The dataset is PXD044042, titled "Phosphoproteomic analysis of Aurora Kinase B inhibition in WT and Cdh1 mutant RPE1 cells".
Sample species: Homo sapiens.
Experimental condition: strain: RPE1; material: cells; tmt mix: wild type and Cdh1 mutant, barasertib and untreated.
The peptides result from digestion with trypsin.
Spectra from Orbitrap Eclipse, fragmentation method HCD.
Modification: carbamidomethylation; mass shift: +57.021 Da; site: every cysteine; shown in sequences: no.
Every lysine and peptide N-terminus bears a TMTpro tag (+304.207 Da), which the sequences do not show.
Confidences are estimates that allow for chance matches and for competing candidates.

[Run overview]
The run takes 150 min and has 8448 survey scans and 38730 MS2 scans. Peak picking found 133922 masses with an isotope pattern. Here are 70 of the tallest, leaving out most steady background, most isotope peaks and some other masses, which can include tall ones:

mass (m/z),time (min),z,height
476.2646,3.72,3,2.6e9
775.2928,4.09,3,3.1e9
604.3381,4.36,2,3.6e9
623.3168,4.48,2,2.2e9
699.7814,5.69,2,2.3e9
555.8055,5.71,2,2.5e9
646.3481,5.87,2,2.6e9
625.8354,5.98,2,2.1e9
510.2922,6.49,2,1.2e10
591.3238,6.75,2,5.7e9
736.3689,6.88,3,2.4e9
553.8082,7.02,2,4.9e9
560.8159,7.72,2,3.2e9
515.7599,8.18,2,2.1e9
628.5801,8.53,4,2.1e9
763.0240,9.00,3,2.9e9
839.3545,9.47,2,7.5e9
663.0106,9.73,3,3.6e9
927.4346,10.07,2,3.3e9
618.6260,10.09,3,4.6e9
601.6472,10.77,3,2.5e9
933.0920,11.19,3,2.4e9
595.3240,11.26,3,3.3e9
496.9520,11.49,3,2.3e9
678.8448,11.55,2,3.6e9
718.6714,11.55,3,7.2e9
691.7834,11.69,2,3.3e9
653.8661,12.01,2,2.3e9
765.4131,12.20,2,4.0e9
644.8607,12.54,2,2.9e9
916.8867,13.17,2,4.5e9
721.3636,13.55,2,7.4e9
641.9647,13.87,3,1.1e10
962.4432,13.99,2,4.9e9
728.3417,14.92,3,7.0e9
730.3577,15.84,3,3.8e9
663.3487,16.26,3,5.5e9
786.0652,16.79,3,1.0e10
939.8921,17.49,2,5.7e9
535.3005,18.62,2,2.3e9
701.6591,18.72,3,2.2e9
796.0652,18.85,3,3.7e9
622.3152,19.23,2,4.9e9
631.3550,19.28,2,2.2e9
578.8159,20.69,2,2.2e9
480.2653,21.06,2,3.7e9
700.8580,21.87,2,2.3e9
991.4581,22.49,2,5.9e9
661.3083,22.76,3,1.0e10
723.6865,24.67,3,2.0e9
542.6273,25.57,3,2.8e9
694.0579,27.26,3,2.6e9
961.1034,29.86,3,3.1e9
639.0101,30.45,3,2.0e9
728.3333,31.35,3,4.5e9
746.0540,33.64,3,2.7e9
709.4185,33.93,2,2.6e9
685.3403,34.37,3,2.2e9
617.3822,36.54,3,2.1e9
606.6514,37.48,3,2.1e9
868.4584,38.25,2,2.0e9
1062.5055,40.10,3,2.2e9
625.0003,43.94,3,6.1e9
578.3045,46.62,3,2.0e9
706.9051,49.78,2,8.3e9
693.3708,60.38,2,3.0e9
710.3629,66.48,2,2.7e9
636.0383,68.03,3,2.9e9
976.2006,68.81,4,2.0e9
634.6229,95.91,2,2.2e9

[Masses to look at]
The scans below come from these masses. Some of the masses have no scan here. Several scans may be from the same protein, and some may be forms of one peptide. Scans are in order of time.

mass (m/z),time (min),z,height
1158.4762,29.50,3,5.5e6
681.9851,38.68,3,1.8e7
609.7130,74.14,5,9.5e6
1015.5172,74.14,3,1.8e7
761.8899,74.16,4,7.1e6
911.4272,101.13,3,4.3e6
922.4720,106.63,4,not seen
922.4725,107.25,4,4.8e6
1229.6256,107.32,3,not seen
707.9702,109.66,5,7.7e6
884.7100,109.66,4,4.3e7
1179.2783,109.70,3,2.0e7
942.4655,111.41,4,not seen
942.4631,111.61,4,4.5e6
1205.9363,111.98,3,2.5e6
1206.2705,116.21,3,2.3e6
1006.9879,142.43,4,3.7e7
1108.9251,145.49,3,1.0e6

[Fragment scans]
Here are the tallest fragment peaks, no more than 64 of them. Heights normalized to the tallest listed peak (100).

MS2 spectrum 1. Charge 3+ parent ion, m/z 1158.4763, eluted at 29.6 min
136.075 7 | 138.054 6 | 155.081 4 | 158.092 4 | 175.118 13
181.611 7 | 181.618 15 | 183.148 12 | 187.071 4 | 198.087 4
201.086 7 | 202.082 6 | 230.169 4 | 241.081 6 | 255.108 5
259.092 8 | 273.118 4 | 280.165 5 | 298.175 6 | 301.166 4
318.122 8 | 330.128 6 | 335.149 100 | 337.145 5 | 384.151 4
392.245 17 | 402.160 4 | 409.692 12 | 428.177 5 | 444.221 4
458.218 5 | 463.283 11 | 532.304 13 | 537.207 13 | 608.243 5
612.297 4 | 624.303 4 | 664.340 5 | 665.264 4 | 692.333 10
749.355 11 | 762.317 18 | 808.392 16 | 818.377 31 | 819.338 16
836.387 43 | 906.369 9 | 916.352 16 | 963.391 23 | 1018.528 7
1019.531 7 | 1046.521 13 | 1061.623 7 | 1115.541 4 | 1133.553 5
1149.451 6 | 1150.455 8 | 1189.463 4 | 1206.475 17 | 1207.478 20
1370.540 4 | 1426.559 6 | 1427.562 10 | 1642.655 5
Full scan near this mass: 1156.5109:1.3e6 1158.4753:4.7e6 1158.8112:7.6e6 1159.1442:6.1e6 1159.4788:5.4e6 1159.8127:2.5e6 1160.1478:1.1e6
Best hit: SAS[+79.9663]CGSPLSGGAEEASGGTGYGGEGSGPGASDCR
ID confidence: 0.98
From: Ral guanine nucleotide dissociation stimulator-like 2 (RGL2, O15211)
Fragment annotation: 136.075 is Y immonium; 155.081 is int(GP); 158.092 is y1-17; 175.118 is y1; 187.071 is int(GE); 201.086 is int(AE); 202.082 is int(SGG); 241.081 is int(EE-18); 259.092 is int(EE); 273.118 is int(SGGA); 280.165 is int(SPL-18); 298.175 is int(SPL); 318.122 is y2-17; 330.128 is int(AEE); 335.149 is y2; 392.245 is b1; 428.177 is int(PGASD); 463.283 is b2; 532.304 is b3-98; 537.207 is y4; 608.243 is y5; 665.264 is y6; 692.333 is b4-98; 749.355 is b5-98; 762.317 is y7; 819.338 is y8; 836.387 is b6-98; 906.369 is y9; 916.352 is b6-18; 963.391 is y10; 1046.521 is b8-98; 1133.553 is b9-98; 1149.451 is y12; 1206.475 is y13; 1207.478 is y13 13C; 1426.559 is y15; 1427.562 is y15 13C

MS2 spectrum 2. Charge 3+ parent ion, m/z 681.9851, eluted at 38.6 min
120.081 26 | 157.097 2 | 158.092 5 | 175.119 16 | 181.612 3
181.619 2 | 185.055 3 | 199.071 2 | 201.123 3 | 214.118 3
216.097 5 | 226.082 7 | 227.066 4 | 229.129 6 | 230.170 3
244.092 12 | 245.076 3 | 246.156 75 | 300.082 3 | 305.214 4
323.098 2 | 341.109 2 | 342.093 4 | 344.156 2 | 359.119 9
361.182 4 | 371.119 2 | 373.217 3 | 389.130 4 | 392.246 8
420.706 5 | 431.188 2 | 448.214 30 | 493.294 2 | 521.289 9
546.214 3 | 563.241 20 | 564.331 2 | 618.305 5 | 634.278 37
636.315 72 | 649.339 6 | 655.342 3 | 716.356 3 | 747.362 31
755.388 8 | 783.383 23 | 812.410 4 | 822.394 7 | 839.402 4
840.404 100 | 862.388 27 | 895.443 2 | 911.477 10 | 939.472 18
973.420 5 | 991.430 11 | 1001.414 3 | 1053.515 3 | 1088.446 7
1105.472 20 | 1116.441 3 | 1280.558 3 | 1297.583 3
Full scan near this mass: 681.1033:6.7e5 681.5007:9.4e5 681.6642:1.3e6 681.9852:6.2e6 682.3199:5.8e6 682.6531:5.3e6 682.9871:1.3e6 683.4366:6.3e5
Best hit: SEDFGVNEDLADSDAR
ID confidence: 0.99
From: Annexin A1 (ANXA1, P04083)
Fragment annotation: 120.081 is F immonium; 157.097 is int(GV); 158.092 is y1-17; 175.119 is y1; 214.118 is int(VN); 216.097 is y4-17^2+; 226.082 is int(NE-18); 227.066 is int(ED-18); 229.129 is y2-17; 244.092 is int(NE); 245.076 is int(ED); 246.156 is y2; 305.214 is cleaved tag; 341.109 is int(NED-18); 344.156 is y3-17; 359.119 is int(NED); 361.182 is y3; 389.130 is int(ADSD); 392.246 is b1; 431.188 is y4-17; 448.214 is y4; 493.294 is a2; 521.289 is b2; 546.214 is y5-17; 563.241 is y5; 618.305 is b3-18; 634.278 is y6; 636.315 is b3; 747.362 is y7; 755.388 is a4; 783.383 is b4; 812.410 is a5; 822.394 is b5-18; 840.404 is b5; 862.388 is y8; 911.477 is a6; 939.472 is b6; 973.420 is y9-18; 991.430 is y9; 1053.515 is b7; 1088.446 is y10-17; 1105.472 is y10; 1280.558 is b9-17; 1297.583 is b9

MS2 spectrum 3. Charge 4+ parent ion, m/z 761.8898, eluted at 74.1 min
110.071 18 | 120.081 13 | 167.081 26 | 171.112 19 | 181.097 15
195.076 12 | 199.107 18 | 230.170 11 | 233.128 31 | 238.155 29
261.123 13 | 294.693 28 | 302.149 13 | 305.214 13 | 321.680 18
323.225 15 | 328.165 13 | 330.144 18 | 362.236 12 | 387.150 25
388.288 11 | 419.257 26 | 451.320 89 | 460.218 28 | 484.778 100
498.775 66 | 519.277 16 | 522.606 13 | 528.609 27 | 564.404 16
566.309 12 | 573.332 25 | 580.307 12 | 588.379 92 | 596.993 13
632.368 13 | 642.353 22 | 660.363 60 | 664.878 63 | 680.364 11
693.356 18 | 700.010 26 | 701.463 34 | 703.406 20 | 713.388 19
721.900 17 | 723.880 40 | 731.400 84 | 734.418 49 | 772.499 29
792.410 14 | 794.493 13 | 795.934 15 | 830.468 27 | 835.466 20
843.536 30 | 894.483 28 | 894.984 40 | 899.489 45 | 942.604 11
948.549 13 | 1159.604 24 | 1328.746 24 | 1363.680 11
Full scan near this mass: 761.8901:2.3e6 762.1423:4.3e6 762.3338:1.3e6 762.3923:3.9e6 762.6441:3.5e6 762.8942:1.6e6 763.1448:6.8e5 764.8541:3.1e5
Best hit: GGPGSAVS[+79.9663]PYPTFNPSSDVAALHK
ID confidence: 0.99
From: Annexin A1 (ANXA1, P04083)
Fragment annotation: 110.071 is H immonium; 120.081 is F immonium; 171.112 is int(AV); 181.097 is int(PT-18); 199.107 is int(PT); 233.128 is int(PY-28); 261.123 is int(PY); 294.693 is y2^2+; 305.214 is cleaved tag; 362.236 is b1; 387.150 is int(PSSD); 419.257 is b2; 451.320 is y1; 460.218 is int(PTFN); 573.332 is b4; 588.379 is y2; 632.368 is a5; 642.353 is b5-18; 660.363 is b5; 664.878 is y10^2+; 701.463 is y3; 703.406 is a6; 713.388 is b6-18; 721.900 is y11^2+; 731.400 is b6; 772.499 is y4; 830.468 is b7; 843.536 is y5; 894.483 is y14^2+; 894.984 is y14^2+ 13C; 899.489 is b8-98; 942.604 is y6; 1159.604 is b10-98; 1328.746 is y10

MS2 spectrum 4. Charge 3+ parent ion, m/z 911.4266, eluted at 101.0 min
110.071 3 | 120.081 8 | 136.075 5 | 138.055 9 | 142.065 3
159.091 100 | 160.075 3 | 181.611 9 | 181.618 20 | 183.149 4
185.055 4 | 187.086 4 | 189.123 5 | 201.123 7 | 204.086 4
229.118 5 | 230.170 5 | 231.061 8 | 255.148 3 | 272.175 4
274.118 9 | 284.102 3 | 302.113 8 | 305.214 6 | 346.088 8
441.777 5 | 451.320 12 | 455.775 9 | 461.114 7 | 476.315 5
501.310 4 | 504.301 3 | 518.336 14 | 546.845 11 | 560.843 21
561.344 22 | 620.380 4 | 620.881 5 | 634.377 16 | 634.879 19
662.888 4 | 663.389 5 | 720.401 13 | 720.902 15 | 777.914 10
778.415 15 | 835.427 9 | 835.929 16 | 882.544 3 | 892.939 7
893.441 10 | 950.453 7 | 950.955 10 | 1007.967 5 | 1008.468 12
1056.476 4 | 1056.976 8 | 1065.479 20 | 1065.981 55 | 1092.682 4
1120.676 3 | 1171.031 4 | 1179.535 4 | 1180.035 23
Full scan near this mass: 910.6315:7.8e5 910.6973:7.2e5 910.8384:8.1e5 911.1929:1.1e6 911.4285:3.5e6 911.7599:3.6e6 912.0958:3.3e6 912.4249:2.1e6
Best hit: GRPPPTPLFGDDDDDDDIDWLG
ID confidence: 0.99
From: FK506-binding protein 15 (FKBP15, Q5T1M5)
Fragment annotation: 120.081 is F immonium; 159.091 is W immonium; 189.123 is y2; 201.123 is int(DI-28); 229.118 is int(DI); 231.061 is int(DD); 274.118 is int(DW-28); 302.113 is int(DW); 305.214 is cleaved tag; 346.088 is int(DDD); 455.775 is b6^2+; 461.114 is int(DDDD); 501.310 is b2-17; 504.301 is b7^2+; 518.336 is b2; 560.843 is b8^2+; 561.344 is b8^2+ 13C; 634.377 is b9^2+; 634.879 is b9^2+ 13C; 662.888 is b10^2+; 663.389 is b10^2+ 13C; 720.401 is b11^2+; 720.902 is b11^2+ 13C; 777.914 is b12^2+; 778.415 is b12^2+ 13C; 835.427 is b13^2+; 835.929 is b13^2+ 13C; 892.939 is b14^2+; 893.441 is b14^2+ 13C; 950.453 is b15^2+; 950.955 is b15^2+ 13C; 1007.967 is b16^2+; 1008.468 is b16^2+ 13C; 1056.476 is b17-18^2+; 1056.976 is b17-17^2+; 1065.479 is b17^2+; 1092.682 is a8; 1120.676 is b8; 1171.031 is b19-17^2+; 1179.535 is b19^2+

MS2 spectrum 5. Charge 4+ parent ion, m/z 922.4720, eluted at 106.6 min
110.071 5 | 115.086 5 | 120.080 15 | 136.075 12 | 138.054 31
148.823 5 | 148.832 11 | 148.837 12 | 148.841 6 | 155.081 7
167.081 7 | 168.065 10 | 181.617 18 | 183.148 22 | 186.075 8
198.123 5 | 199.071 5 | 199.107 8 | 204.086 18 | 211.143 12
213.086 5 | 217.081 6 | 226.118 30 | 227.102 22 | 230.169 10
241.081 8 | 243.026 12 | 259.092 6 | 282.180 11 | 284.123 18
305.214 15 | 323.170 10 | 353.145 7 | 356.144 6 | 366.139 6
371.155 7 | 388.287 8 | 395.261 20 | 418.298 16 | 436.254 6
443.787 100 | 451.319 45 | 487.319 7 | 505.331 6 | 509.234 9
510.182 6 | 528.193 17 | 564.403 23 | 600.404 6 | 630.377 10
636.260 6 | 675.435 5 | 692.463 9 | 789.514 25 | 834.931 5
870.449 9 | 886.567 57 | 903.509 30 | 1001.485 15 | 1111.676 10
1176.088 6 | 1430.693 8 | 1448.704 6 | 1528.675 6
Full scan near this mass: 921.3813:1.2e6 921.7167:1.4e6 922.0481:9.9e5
Best hit: LSLT[+79.9663]SDPEEGDPLALGPESPGEPQPPQLK
ID confidence: 0.40
Alternatives: LSLTS[+79.9663]DPEEGDPLALGPESPGEPQPPQLK 0.30; LS[+79.9663]LTSDPEEGDPLALGPESPGEPQPPQLK 0.20
From: FK506-binding protein 15 (FKBP15, Q5T1M5)
Fragment annotation for the first candidate: 155.081 is int(GP); 183.148 is int(PL-28); 198.123 is int(PQ-28); 199.071 is int(ES-18); 199.107 is int(PE-28); 211.143 is int(PL); 213.086 is int(DP); 217.081 is int(ES); 226.118 is int(PQ); 227.102 is int(PE); 241.081 is int(EE-18); 259.092 is int(EE); 282.180 is int(PLA); 284.123 is int(GPE); 305.214 is cleaved tag; 323.170 is int(PQP); 356.144 is int(PEE); 371.155 is int(GPES); 395.261 is y4^2+; 418.298 is b1; 436.254 is int(PPQL); 443.787 is y5^2+; 451.319 is y1; 487.319 is b2-18; 505.331 is b2; 509.234 is int(PGEPQ); 528.193 is int(PEEGD); 564.403 is y2; 600.404 is b3-18; 675.435 is y3-17; 692.463 is y3; 789.514 is y4; 886.567 is y5; 903.509 is b6-98; 1001.485 is b6; 1111.676 is y7; 1430.693 is b11-98; 1528.675 is b11

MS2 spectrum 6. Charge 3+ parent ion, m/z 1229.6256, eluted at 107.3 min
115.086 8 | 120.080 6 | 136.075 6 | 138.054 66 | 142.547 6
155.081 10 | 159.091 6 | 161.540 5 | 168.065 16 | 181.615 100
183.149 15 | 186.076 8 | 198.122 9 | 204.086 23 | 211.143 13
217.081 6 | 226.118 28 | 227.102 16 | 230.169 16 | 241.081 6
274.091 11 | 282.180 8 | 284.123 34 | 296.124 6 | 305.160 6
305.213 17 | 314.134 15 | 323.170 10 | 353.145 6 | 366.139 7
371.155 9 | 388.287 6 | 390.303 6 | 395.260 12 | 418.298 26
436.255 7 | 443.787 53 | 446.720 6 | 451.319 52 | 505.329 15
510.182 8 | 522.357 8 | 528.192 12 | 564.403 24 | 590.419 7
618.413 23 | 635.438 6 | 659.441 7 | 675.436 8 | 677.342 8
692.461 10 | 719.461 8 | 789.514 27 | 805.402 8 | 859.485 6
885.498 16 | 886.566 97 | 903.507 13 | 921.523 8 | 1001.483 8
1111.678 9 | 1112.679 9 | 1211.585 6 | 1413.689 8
Best hit: LSLTS[+79.9663]DPEEGDPLALGPESPGEPQPPQLK
ID confidence: 0.75
Alternatives: LSLTSDPEEGDPLALGPES[+79.9663]PGEPQPPQLK 0.15
From: FK506-binding protein 15 (FKBP15, Q5T1M5)
Fragment annotation for the first candidate: 282.180 is int(PLA); 284.123 is int(GPE); 296.124 is int(PES-18); 305.213 is cleaved tag; 314.134 is int(PES); 323.170 is int(PQP); 371.155 is int(GPES); 390.303 is a1; 395.260 is y4^2+; 418.298 is b1; 436.255 is int(PPQL); 443.787 is y5^2+; 451.319 is y1; 505.329 is b2; 528.192 is int(PEEGD); 564.403 is y2; 590.419 is a3; 618.413 is b3; 675.436 is y3-17; 692.461 is y3; 719.461 is b4; 789.514 is y4; 886.566 is y5; 903.507 is b6-98; 1001.483 is b6; 1111.678 is y7; 1112.679 is y7 13C

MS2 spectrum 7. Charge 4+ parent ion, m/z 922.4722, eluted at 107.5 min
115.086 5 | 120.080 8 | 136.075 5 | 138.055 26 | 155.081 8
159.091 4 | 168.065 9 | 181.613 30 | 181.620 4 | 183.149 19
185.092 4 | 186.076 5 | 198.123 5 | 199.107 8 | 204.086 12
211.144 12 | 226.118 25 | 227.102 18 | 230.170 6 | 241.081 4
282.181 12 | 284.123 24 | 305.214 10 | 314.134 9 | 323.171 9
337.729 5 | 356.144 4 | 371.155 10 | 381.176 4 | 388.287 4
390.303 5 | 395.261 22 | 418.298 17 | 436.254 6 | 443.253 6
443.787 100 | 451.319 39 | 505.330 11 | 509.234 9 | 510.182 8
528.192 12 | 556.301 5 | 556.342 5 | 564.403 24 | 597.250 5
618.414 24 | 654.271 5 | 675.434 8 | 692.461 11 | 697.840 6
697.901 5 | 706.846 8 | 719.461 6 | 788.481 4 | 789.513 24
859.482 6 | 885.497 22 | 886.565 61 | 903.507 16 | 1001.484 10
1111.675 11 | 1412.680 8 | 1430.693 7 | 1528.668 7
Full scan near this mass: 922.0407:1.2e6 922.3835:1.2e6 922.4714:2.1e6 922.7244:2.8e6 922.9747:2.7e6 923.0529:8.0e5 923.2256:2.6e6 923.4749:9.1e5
Best hit: LSLTS[+79.9663]DPEEGDPLALGPESPGEPQPPQLK
ID confidence: 0.95
From: FK506-binding protein 15 (FKBP15, Q5T1M5)
Fragment annotation: 155.081 is int(GP); 183.149 is int(PL-28); 185.092 is int(SP); 198.123 is int(PQ-28); 199.107 is int(PE-28); 211.144 is int(PL); 226.118 is int(PQ); 227.102 is int(PE); 282.181 is int(PLA); 284.123 is int(GPE); 305.214 is cleaved tag; 314.134 is int(PES); 323.171 is int(PQP); 356.144 is int(PEE); 371.155 is int(GPES); 381.176 is int(PGEP); 390.303 is a1; 395.261 is y4^2+; 418.298 is b1; 436.254 is int(PPQL); 443.787 is y5^2+; 451.319 is y1; 505.330 is b2; 509.234 is int(PGEPQ); 528.192 is int(PEEGD); 556.342 is y7^2+; 564.403 is y2; 597.250 is int(PESPGE); 618.414 is b3; 675.434 is y3-17; 692.461 is y3; 697.901 is y10^2+; 719.461 is b4; 788.481 is b5-98; 789.513 is y4; 886.565 is y5; 903.507 is b6-98; 1001.484 is b6; 1111.675 is y7; 1430.693 is b11-98; 1528.668 is b11

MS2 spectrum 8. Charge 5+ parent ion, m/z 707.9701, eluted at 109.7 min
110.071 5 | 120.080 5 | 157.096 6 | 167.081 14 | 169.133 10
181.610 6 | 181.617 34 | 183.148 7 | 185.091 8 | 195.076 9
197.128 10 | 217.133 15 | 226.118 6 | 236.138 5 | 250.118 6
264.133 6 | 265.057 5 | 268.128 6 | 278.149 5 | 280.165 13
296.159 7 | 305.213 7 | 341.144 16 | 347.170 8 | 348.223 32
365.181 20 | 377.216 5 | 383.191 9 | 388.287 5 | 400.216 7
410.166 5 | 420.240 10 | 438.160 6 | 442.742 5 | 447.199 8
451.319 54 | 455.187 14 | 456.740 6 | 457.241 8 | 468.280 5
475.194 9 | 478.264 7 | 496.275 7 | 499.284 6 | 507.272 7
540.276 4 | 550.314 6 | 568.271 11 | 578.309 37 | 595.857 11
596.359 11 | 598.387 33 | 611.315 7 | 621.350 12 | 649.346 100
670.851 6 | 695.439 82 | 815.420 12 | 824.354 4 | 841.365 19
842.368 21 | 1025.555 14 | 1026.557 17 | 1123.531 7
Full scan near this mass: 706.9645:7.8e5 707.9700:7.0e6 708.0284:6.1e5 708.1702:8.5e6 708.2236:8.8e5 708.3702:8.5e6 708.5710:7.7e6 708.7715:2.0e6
Best hit: DSAAPS[+79.9663]PIPGADNLSADPVVSPPTSIPFK
ID confidence: 0.90
From: FK506-binding protein 15 (FKBP15, Q5T1M5)
Fragment annotation: 120.080 is F immonium; 157.096 is int(SP-28); 167.081 is int(SP-18); 169.133 is int(PV-28); 185.091 is int(SP); 197.128 is int(PV); 226.118 is int(PGA); 265.057 is int(PS[+79.9663]); 278.149 is int(PPT-18); 296.159 is int(PPT); 305.213 is cleaved tag; 341.144 is int(PGAD); 348.223 is y3^2+; 383.191 is int(ADPV); 420.240 is b1; 451.319 is y1; 455.187 is int(PGADN); 475.194 is int(PS[+79.9663]PI); 496.275 is int(PPTSI); 507.272 is b2; 550.314 is a3; 568.271 is int(PGADNL); 578.309 is b3; 595.857 is y8^2+; 596.359 is y8^2+ 13C; 598.387 is y2; 621.350 is a4; 649.346 is b4; 695.439 is y3; 815.420 is b6-98; 1025.555 is b8-98; 1026.557 is b8-98 13C; 1123.531 is b8

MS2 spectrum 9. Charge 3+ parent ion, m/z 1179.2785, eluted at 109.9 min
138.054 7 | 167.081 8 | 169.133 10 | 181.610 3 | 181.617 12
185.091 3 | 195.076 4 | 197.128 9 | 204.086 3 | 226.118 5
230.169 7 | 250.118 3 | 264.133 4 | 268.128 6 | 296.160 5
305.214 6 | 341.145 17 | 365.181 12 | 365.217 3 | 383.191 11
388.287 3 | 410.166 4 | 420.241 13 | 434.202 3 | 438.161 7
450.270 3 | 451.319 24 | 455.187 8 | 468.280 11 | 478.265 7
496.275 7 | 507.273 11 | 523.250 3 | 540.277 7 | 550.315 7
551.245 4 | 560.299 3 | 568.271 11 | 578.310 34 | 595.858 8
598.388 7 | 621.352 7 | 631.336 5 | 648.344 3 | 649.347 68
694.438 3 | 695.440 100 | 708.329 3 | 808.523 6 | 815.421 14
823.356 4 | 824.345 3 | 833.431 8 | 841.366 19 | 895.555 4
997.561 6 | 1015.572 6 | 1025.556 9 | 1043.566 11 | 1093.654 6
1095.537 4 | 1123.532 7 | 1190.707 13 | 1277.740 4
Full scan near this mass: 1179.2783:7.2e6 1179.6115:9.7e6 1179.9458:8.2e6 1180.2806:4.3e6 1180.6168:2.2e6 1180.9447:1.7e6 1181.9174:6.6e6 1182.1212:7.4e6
Best hit: DSAAPS[+79.9663]PIPGADNLSADPVVSPPTSIPFK
ID confidence: 0.45
Alternatives: DSAAPSPIPGADNLS[+79.9663]ADPVVSPPTSIPFK 0.45; DSAAPSPIPGADNLSADPVVS[+79.9663]PPTSIPFK 0.10
From: FK506-binding protein 15 (FKBP15, Q5T1M5)
Fragment annotation for the first candidate: 167.081 is int(SP-18); 169.133 is int(PV-28); 185.091 is int(SP); 197.128 is int(PV); 226.118 is int(PGA); 296.160 is int(PPT); 305.214 is cleaved tag; 341.145 is int(PGAD); 365.217 is int(PIPG); 383.191 is int(ADPV); 420.241 is b1; 451.319 is y1; 455.187 is int(PGADN); 496.275 is int(PPTSI); 507.273 is b2; 550.315 is a3; 560.299 is b3-18; 568.271 is int(PGADNL); 578.310 is b3; 595.858 is y8^2+; 598.388 is y2; 621.352 is a4; 631.336 is b4-18; 649.347 is b4; 695.440 is y3; 808.523 is y4; 815.421 is b6-98; 895.555 is y5; 1025.556 is b8-98; 1093.654 is y7; 1095.537 is a8; 1123.532 is b8; 1190.707 is y8; 1277.740 is y9

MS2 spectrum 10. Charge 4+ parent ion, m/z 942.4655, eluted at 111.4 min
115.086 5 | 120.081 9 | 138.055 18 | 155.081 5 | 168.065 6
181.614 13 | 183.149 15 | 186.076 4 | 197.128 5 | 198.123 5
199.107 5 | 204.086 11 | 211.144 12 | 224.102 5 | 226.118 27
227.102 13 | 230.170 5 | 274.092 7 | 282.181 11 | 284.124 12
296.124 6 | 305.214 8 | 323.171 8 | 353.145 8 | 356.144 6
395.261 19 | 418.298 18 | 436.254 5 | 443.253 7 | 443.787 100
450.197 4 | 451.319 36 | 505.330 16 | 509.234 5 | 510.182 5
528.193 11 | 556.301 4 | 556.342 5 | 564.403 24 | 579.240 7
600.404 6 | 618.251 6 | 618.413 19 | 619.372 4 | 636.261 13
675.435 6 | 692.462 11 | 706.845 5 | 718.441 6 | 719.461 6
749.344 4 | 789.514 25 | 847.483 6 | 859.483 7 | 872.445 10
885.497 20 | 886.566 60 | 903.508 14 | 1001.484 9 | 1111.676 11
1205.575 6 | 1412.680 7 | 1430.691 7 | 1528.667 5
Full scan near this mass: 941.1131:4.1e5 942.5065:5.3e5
Compared with scan 7, this peptide measures about 79.97 Da heavier. The peaks in common include scan 7's y2, y3, y4, y4^2+, y5, y5^2+, y7 and y7^2+.
Best hit: LSLTS[+79.9663]DPEEGDPLALGPES[+79.9663]PGEPQPPQLK
ID confidence: 0.90
From: FK506-binding protein 15 (FKBP15, Q5T1M5)
Fragment annotation: 155.081 is int(GP); 183.149 is int(PL-28); 198.123 is int(PQ-28); 199.107 is int(PE-28); 211.144 is int(PL); 226.118 is int(PQ); 227.102 is int(PE); 282.181 is int(PLA); 284.124 is int(GPE); 305.214 is cleaved tag; 323.171 is int(PQP); 356.144 is int(PEE); 395.261 is y4^2+; 418.298 is b1; 436.254 is int(PPQL); 443.787 is y5^2+; 451.319 is y1; 505.330 is b2; 509.234 is int(PGEPQ); 528.193 is int(PEEGD); 556.342 is y7^2+; 564.403 is y2; 600.404 is b3-18; 618.413 is b3; 675.435 is y3-17; 692.462 is y3; 719.461 is b4; 789.514 is y4; 886.566 is y5; 903.508 is b6-98; 1001.484 is b6; 1111.676 is y7; 1430.691 is b11-98; 1528.667 is b11

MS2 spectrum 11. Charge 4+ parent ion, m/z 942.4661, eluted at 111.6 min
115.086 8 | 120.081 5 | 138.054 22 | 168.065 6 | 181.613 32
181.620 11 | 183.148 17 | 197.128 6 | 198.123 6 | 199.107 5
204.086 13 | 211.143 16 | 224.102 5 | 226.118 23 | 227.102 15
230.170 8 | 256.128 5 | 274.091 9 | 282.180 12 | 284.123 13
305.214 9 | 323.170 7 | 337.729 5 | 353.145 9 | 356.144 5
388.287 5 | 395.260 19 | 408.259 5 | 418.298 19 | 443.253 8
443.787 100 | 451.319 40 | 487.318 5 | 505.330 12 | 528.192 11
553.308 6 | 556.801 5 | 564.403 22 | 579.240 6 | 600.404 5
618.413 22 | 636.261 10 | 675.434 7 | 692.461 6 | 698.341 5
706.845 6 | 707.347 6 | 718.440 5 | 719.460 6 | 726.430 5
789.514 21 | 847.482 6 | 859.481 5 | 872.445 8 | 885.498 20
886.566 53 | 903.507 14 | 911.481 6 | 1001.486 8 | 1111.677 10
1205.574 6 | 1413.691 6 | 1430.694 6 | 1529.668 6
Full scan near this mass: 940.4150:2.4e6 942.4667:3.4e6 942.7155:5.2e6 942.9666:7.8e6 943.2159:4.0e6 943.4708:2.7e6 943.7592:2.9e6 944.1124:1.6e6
The same precursor as scan 10 and at about the same time. Shared peaks include that scan's y1, y2, y3, y4, y4^2+, y5, y5^2+ and y7.
Best hit: LSLTS[+79.9663]DPEEGDPLALGPES[+79.9663]PGEPQPPQLK
ID confidence: 0.85
From: FK506-binding protein 15 (FKBP15, Q5T1M5)
Fragment annotation: 183.148 is int(PL-28); 198.123 is int(PQ-28); 199.107 is int(PE-28); 211.143 is int(PL); 226.118 is int(PQ); 227.102 is int(PE); 282.180 is int(PLA); 284.123 is int(GPE); 305.214 is cleaved tag; 323.170 is int(PQP); 356.144 is int(PEE); 395.260 is y4^2+; 418.298 is b1; 443.787 is y5^2+; 451.319 is y1; 487.318 is b2-18; 505.330 is b2; 528.192 is int(PEEGD); 564.403 is y2; 600.404 is b3-18; 618.413 is b3; 675.434 is y3-17; 692.461 is y3; 719.460 is b4; 789.514 is y4; 886.566 is y5; 903.507 is b6-98; 1001.486 is b6; 1111.677 is y7; 1430.694 is b11-98

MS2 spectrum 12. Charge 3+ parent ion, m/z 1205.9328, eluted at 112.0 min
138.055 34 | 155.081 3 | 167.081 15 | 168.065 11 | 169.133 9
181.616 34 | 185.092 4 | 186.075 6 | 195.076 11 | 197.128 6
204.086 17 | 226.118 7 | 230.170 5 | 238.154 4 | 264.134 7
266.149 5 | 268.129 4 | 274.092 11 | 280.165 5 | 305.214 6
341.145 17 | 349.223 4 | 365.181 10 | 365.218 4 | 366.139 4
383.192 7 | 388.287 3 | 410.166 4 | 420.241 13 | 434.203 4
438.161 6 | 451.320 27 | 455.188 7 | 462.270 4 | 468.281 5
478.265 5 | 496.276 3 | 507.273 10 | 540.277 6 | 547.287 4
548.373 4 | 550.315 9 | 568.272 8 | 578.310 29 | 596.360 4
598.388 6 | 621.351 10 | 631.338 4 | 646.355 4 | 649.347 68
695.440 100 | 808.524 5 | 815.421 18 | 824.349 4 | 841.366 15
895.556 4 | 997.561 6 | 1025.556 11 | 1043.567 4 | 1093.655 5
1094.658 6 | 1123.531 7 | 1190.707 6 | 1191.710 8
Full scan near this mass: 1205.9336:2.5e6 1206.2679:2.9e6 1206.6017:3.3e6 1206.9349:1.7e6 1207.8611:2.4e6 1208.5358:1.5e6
Compared with scan 8, the neutral mass is about 79.96 Da heavier. The peaks in common include scan 8's b1, b2, b3, b4, b8, y1, y2 and y3.
Best hit: DSAAPS[+79.9663]PIPGADNLSADPVVS[+79.9663]PPTSIPFK
ID confidence: 0.70
Alternatives: DSAAPS[+79.9663]PIPGADNLS[+79.9663]ADPVVSPPTSIPFK 0.15
From: FK506-binding protein 15 (FKBP15, Q5T1M5)
Fragment annotation for the first candidate: 155.081 is int(PG); 169.133 is int(PV-28); 197.128 is int(PV); 226.118 is int(PGA); 305.214 is cleaved tag; 341.145 is int(PGAD); 365.218 is int(PIPG); 366.139 is int(VVS[+79.9663]); 383.192 is int(ADPV); 420.241 is b1; 451.320 is y1; 455.188 is int(PGADN); 496.276 is int(PPTSI); 507.273 is b2; 550.315 is a3; 568.272 is int(PGADNL); 578.310 is b3; 598.388 is y2; 621.351 is a4; 631.338 is b4-18; 649.347 is b4; 695.440 is y3; 808.524 is y4; 815.421 is b6-98; 895.556 is y5; 1025.556 is b8-98; 1093.655 is y7; 1094.658 is y7 13C; 1123.531 is b8; 1190.707 is y8; 1191.710 is y8 13C

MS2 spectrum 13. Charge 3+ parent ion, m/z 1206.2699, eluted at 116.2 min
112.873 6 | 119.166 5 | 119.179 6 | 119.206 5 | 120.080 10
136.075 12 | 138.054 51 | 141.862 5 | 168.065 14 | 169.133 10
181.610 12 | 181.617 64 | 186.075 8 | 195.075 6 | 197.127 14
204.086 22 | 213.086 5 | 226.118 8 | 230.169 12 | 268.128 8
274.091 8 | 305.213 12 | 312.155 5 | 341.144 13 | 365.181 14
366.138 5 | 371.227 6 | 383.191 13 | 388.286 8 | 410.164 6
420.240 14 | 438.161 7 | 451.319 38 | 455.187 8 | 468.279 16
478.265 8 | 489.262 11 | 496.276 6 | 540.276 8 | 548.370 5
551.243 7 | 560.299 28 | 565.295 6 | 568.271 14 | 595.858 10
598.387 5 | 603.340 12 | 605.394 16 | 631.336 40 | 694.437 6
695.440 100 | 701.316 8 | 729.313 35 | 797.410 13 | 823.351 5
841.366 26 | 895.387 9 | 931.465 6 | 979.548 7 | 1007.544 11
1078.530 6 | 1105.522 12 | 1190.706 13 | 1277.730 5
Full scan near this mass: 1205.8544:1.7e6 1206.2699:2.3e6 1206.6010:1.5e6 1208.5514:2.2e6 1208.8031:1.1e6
Best hit: DS[+79.9663]AAPS[+79.9663]PIPGADNLSADPVVSPPTSIPFK at M+1
ID confidence: 0.90
From: FK506-binding protein 15 (FKBP15, Q5T1M5)
Fragment annotation: 120.080 is F immonium; 226.118 is int(PGA); 305.213 is cleaved tag; 312.155 is int(DPV); 341.144 is int(PGAD); 383.191 is int(ADPV); 420.240 is b1; 451.319 is y1; 455.187 is int(PGADN); 489.262 is b2-98; 496.276 is int(PPTSI); 560.299 is b3-98; 568.271 is int(PGADNL); 595.858 is y8^2+; 598.387 is y2; 631.336 is b4-98; 695.440 is y3; 701.316 is a4; 729.313 is b4; 895.387 is b6-98; 1105.522 is b8-98; 1190.706 is y8; 1277.730 is y9

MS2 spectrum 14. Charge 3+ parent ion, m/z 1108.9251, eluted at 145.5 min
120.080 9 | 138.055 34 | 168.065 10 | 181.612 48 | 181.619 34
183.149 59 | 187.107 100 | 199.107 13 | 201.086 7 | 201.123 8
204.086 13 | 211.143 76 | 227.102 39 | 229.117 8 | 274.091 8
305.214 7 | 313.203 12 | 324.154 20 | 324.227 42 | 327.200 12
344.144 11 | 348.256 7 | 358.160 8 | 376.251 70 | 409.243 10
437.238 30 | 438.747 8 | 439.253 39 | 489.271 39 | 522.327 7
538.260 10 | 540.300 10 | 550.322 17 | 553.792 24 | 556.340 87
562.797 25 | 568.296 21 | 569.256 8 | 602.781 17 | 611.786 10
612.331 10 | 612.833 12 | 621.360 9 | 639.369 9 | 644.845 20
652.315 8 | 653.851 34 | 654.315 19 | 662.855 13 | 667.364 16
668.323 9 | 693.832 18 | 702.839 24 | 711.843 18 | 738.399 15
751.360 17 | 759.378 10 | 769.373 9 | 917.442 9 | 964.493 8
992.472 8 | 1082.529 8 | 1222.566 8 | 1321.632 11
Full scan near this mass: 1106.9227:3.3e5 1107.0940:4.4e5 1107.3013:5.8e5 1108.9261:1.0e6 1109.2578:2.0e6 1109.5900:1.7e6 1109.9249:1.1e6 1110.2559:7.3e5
Best hit: GKS[+79.9663]QMKHLTVQM[+15.9949]M[+15.9949]AYDK
ID confidence: 0.30
Alternatives: GKSQMKHLT[+79.9663]VQM[+15.9949]M[+15.9949]AYDK 0.10; GKSQMKHLTVQM[+15.9949]M[+15.9949]AY[+79.9663]DK 0.05; GKS[+79.9663]QM[+15.9949]KHLTVQMM[+15.9949]AYDK 0.05
From: Voltage-dependent L-type calcium channel subunit beta-3 (CACNB3, P54284), if the peptide is right
Fragment annotation for the first candidate: 305.214 is cleaved tag; 602.781 is y7-18^2+; 611.786 is y7^2+; 652.315 is y8-18^2+; 702.839 is y9-18^2+; 711.843 is y9^2+; 759.378 is y10-18^2+; 1222.566 is y7; 1321.632 is y8

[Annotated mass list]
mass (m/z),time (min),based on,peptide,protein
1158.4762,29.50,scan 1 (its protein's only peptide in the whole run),SAS[+79.9663]CGSPLSGGAEEASGGTGYGGEGSGPGASDCR,RGL2 (rests on one peptide)
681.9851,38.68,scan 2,SEDFGVNEDLADSDAR,ANXA1
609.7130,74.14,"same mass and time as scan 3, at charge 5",GGPGSAVS[+79.9663]PYPTFNPSSDVAALHK,ANXA1
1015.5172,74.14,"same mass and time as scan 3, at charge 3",GGPGSAVS[+79.9663]PYPTFNPSSDVAALHK,ANXA1
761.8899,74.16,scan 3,GGPGSAVS[+79.9663]PYPTFNPSSDVAALHK,ANXA1
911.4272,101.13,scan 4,GRPPPTPLFGDDDDDDDIDWLG,FKBP15
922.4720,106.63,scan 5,LSLT[+79.9663]SDPEEGDPLALGPESPGEPQPPQLK (site uncertain),FKBP15
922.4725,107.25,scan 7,LSLTS[+79.9663]DPEEGDPLALGPESPGEPQPPQLK,FKBP15
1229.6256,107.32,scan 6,LSLTS[+79.9663]DPEEGDPLALGPESPGEPQPPQLK (site uncertain),FKBP15
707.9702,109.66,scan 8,DSAAPS[+79.9663]PIPGADNLSADPVVSPPTSIPFK,FKBP15
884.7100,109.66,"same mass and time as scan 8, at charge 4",DSAAPS[+79.9663]PIPGADNLSADPVVSPPTSIPFK,FKBP15
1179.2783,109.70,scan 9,DSAAPS[+79.9663]PIPGADNLSADPVVSPPTSIPFK (site uncertain),FKBP15
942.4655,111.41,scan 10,LSLTS[+79.9663]DPEEGDPLALGPES[+79.9663]PGEPQPPQLK,FKBP15
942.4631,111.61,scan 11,LSLTS[+79.9663]DPEEGDPLALGPES[+79.9663]PGEPQPPQLK,FKBP15
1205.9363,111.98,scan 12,DSAAPS[+79.9663]PIPGADNLSADPVVS[+79.9663]PPTSIPFK (site uncertain),FKBP15
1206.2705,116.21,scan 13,DS[+79.9663]AAPS[+79.9663]PIPGADNLSADPVVSPPTSIPFK at M+1,FKBP15
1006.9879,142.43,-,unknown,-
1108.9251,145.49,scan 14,GKS[+79.9663]QMKHLTVQM[+15.9949]M[+15.9949]AYDK (only a guess),"CACNB3, if the peptide is right"

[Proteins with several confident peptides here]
- Scans 2 and 3: 2 peptides of Annexin A1 (ANXA1, P04083). These scans cover residues 30-53 and 189-204 of its 346 residues.
- Scans 4, 5, 6, 7, 8, 9, 10, 11, 12 and 13: 3 peptides of FK506-binding protein 15 (FKBP15, Q5T1M5). These scans cover residues 306-334, 1096-1124 and 1198-1219 of its 1219 residues.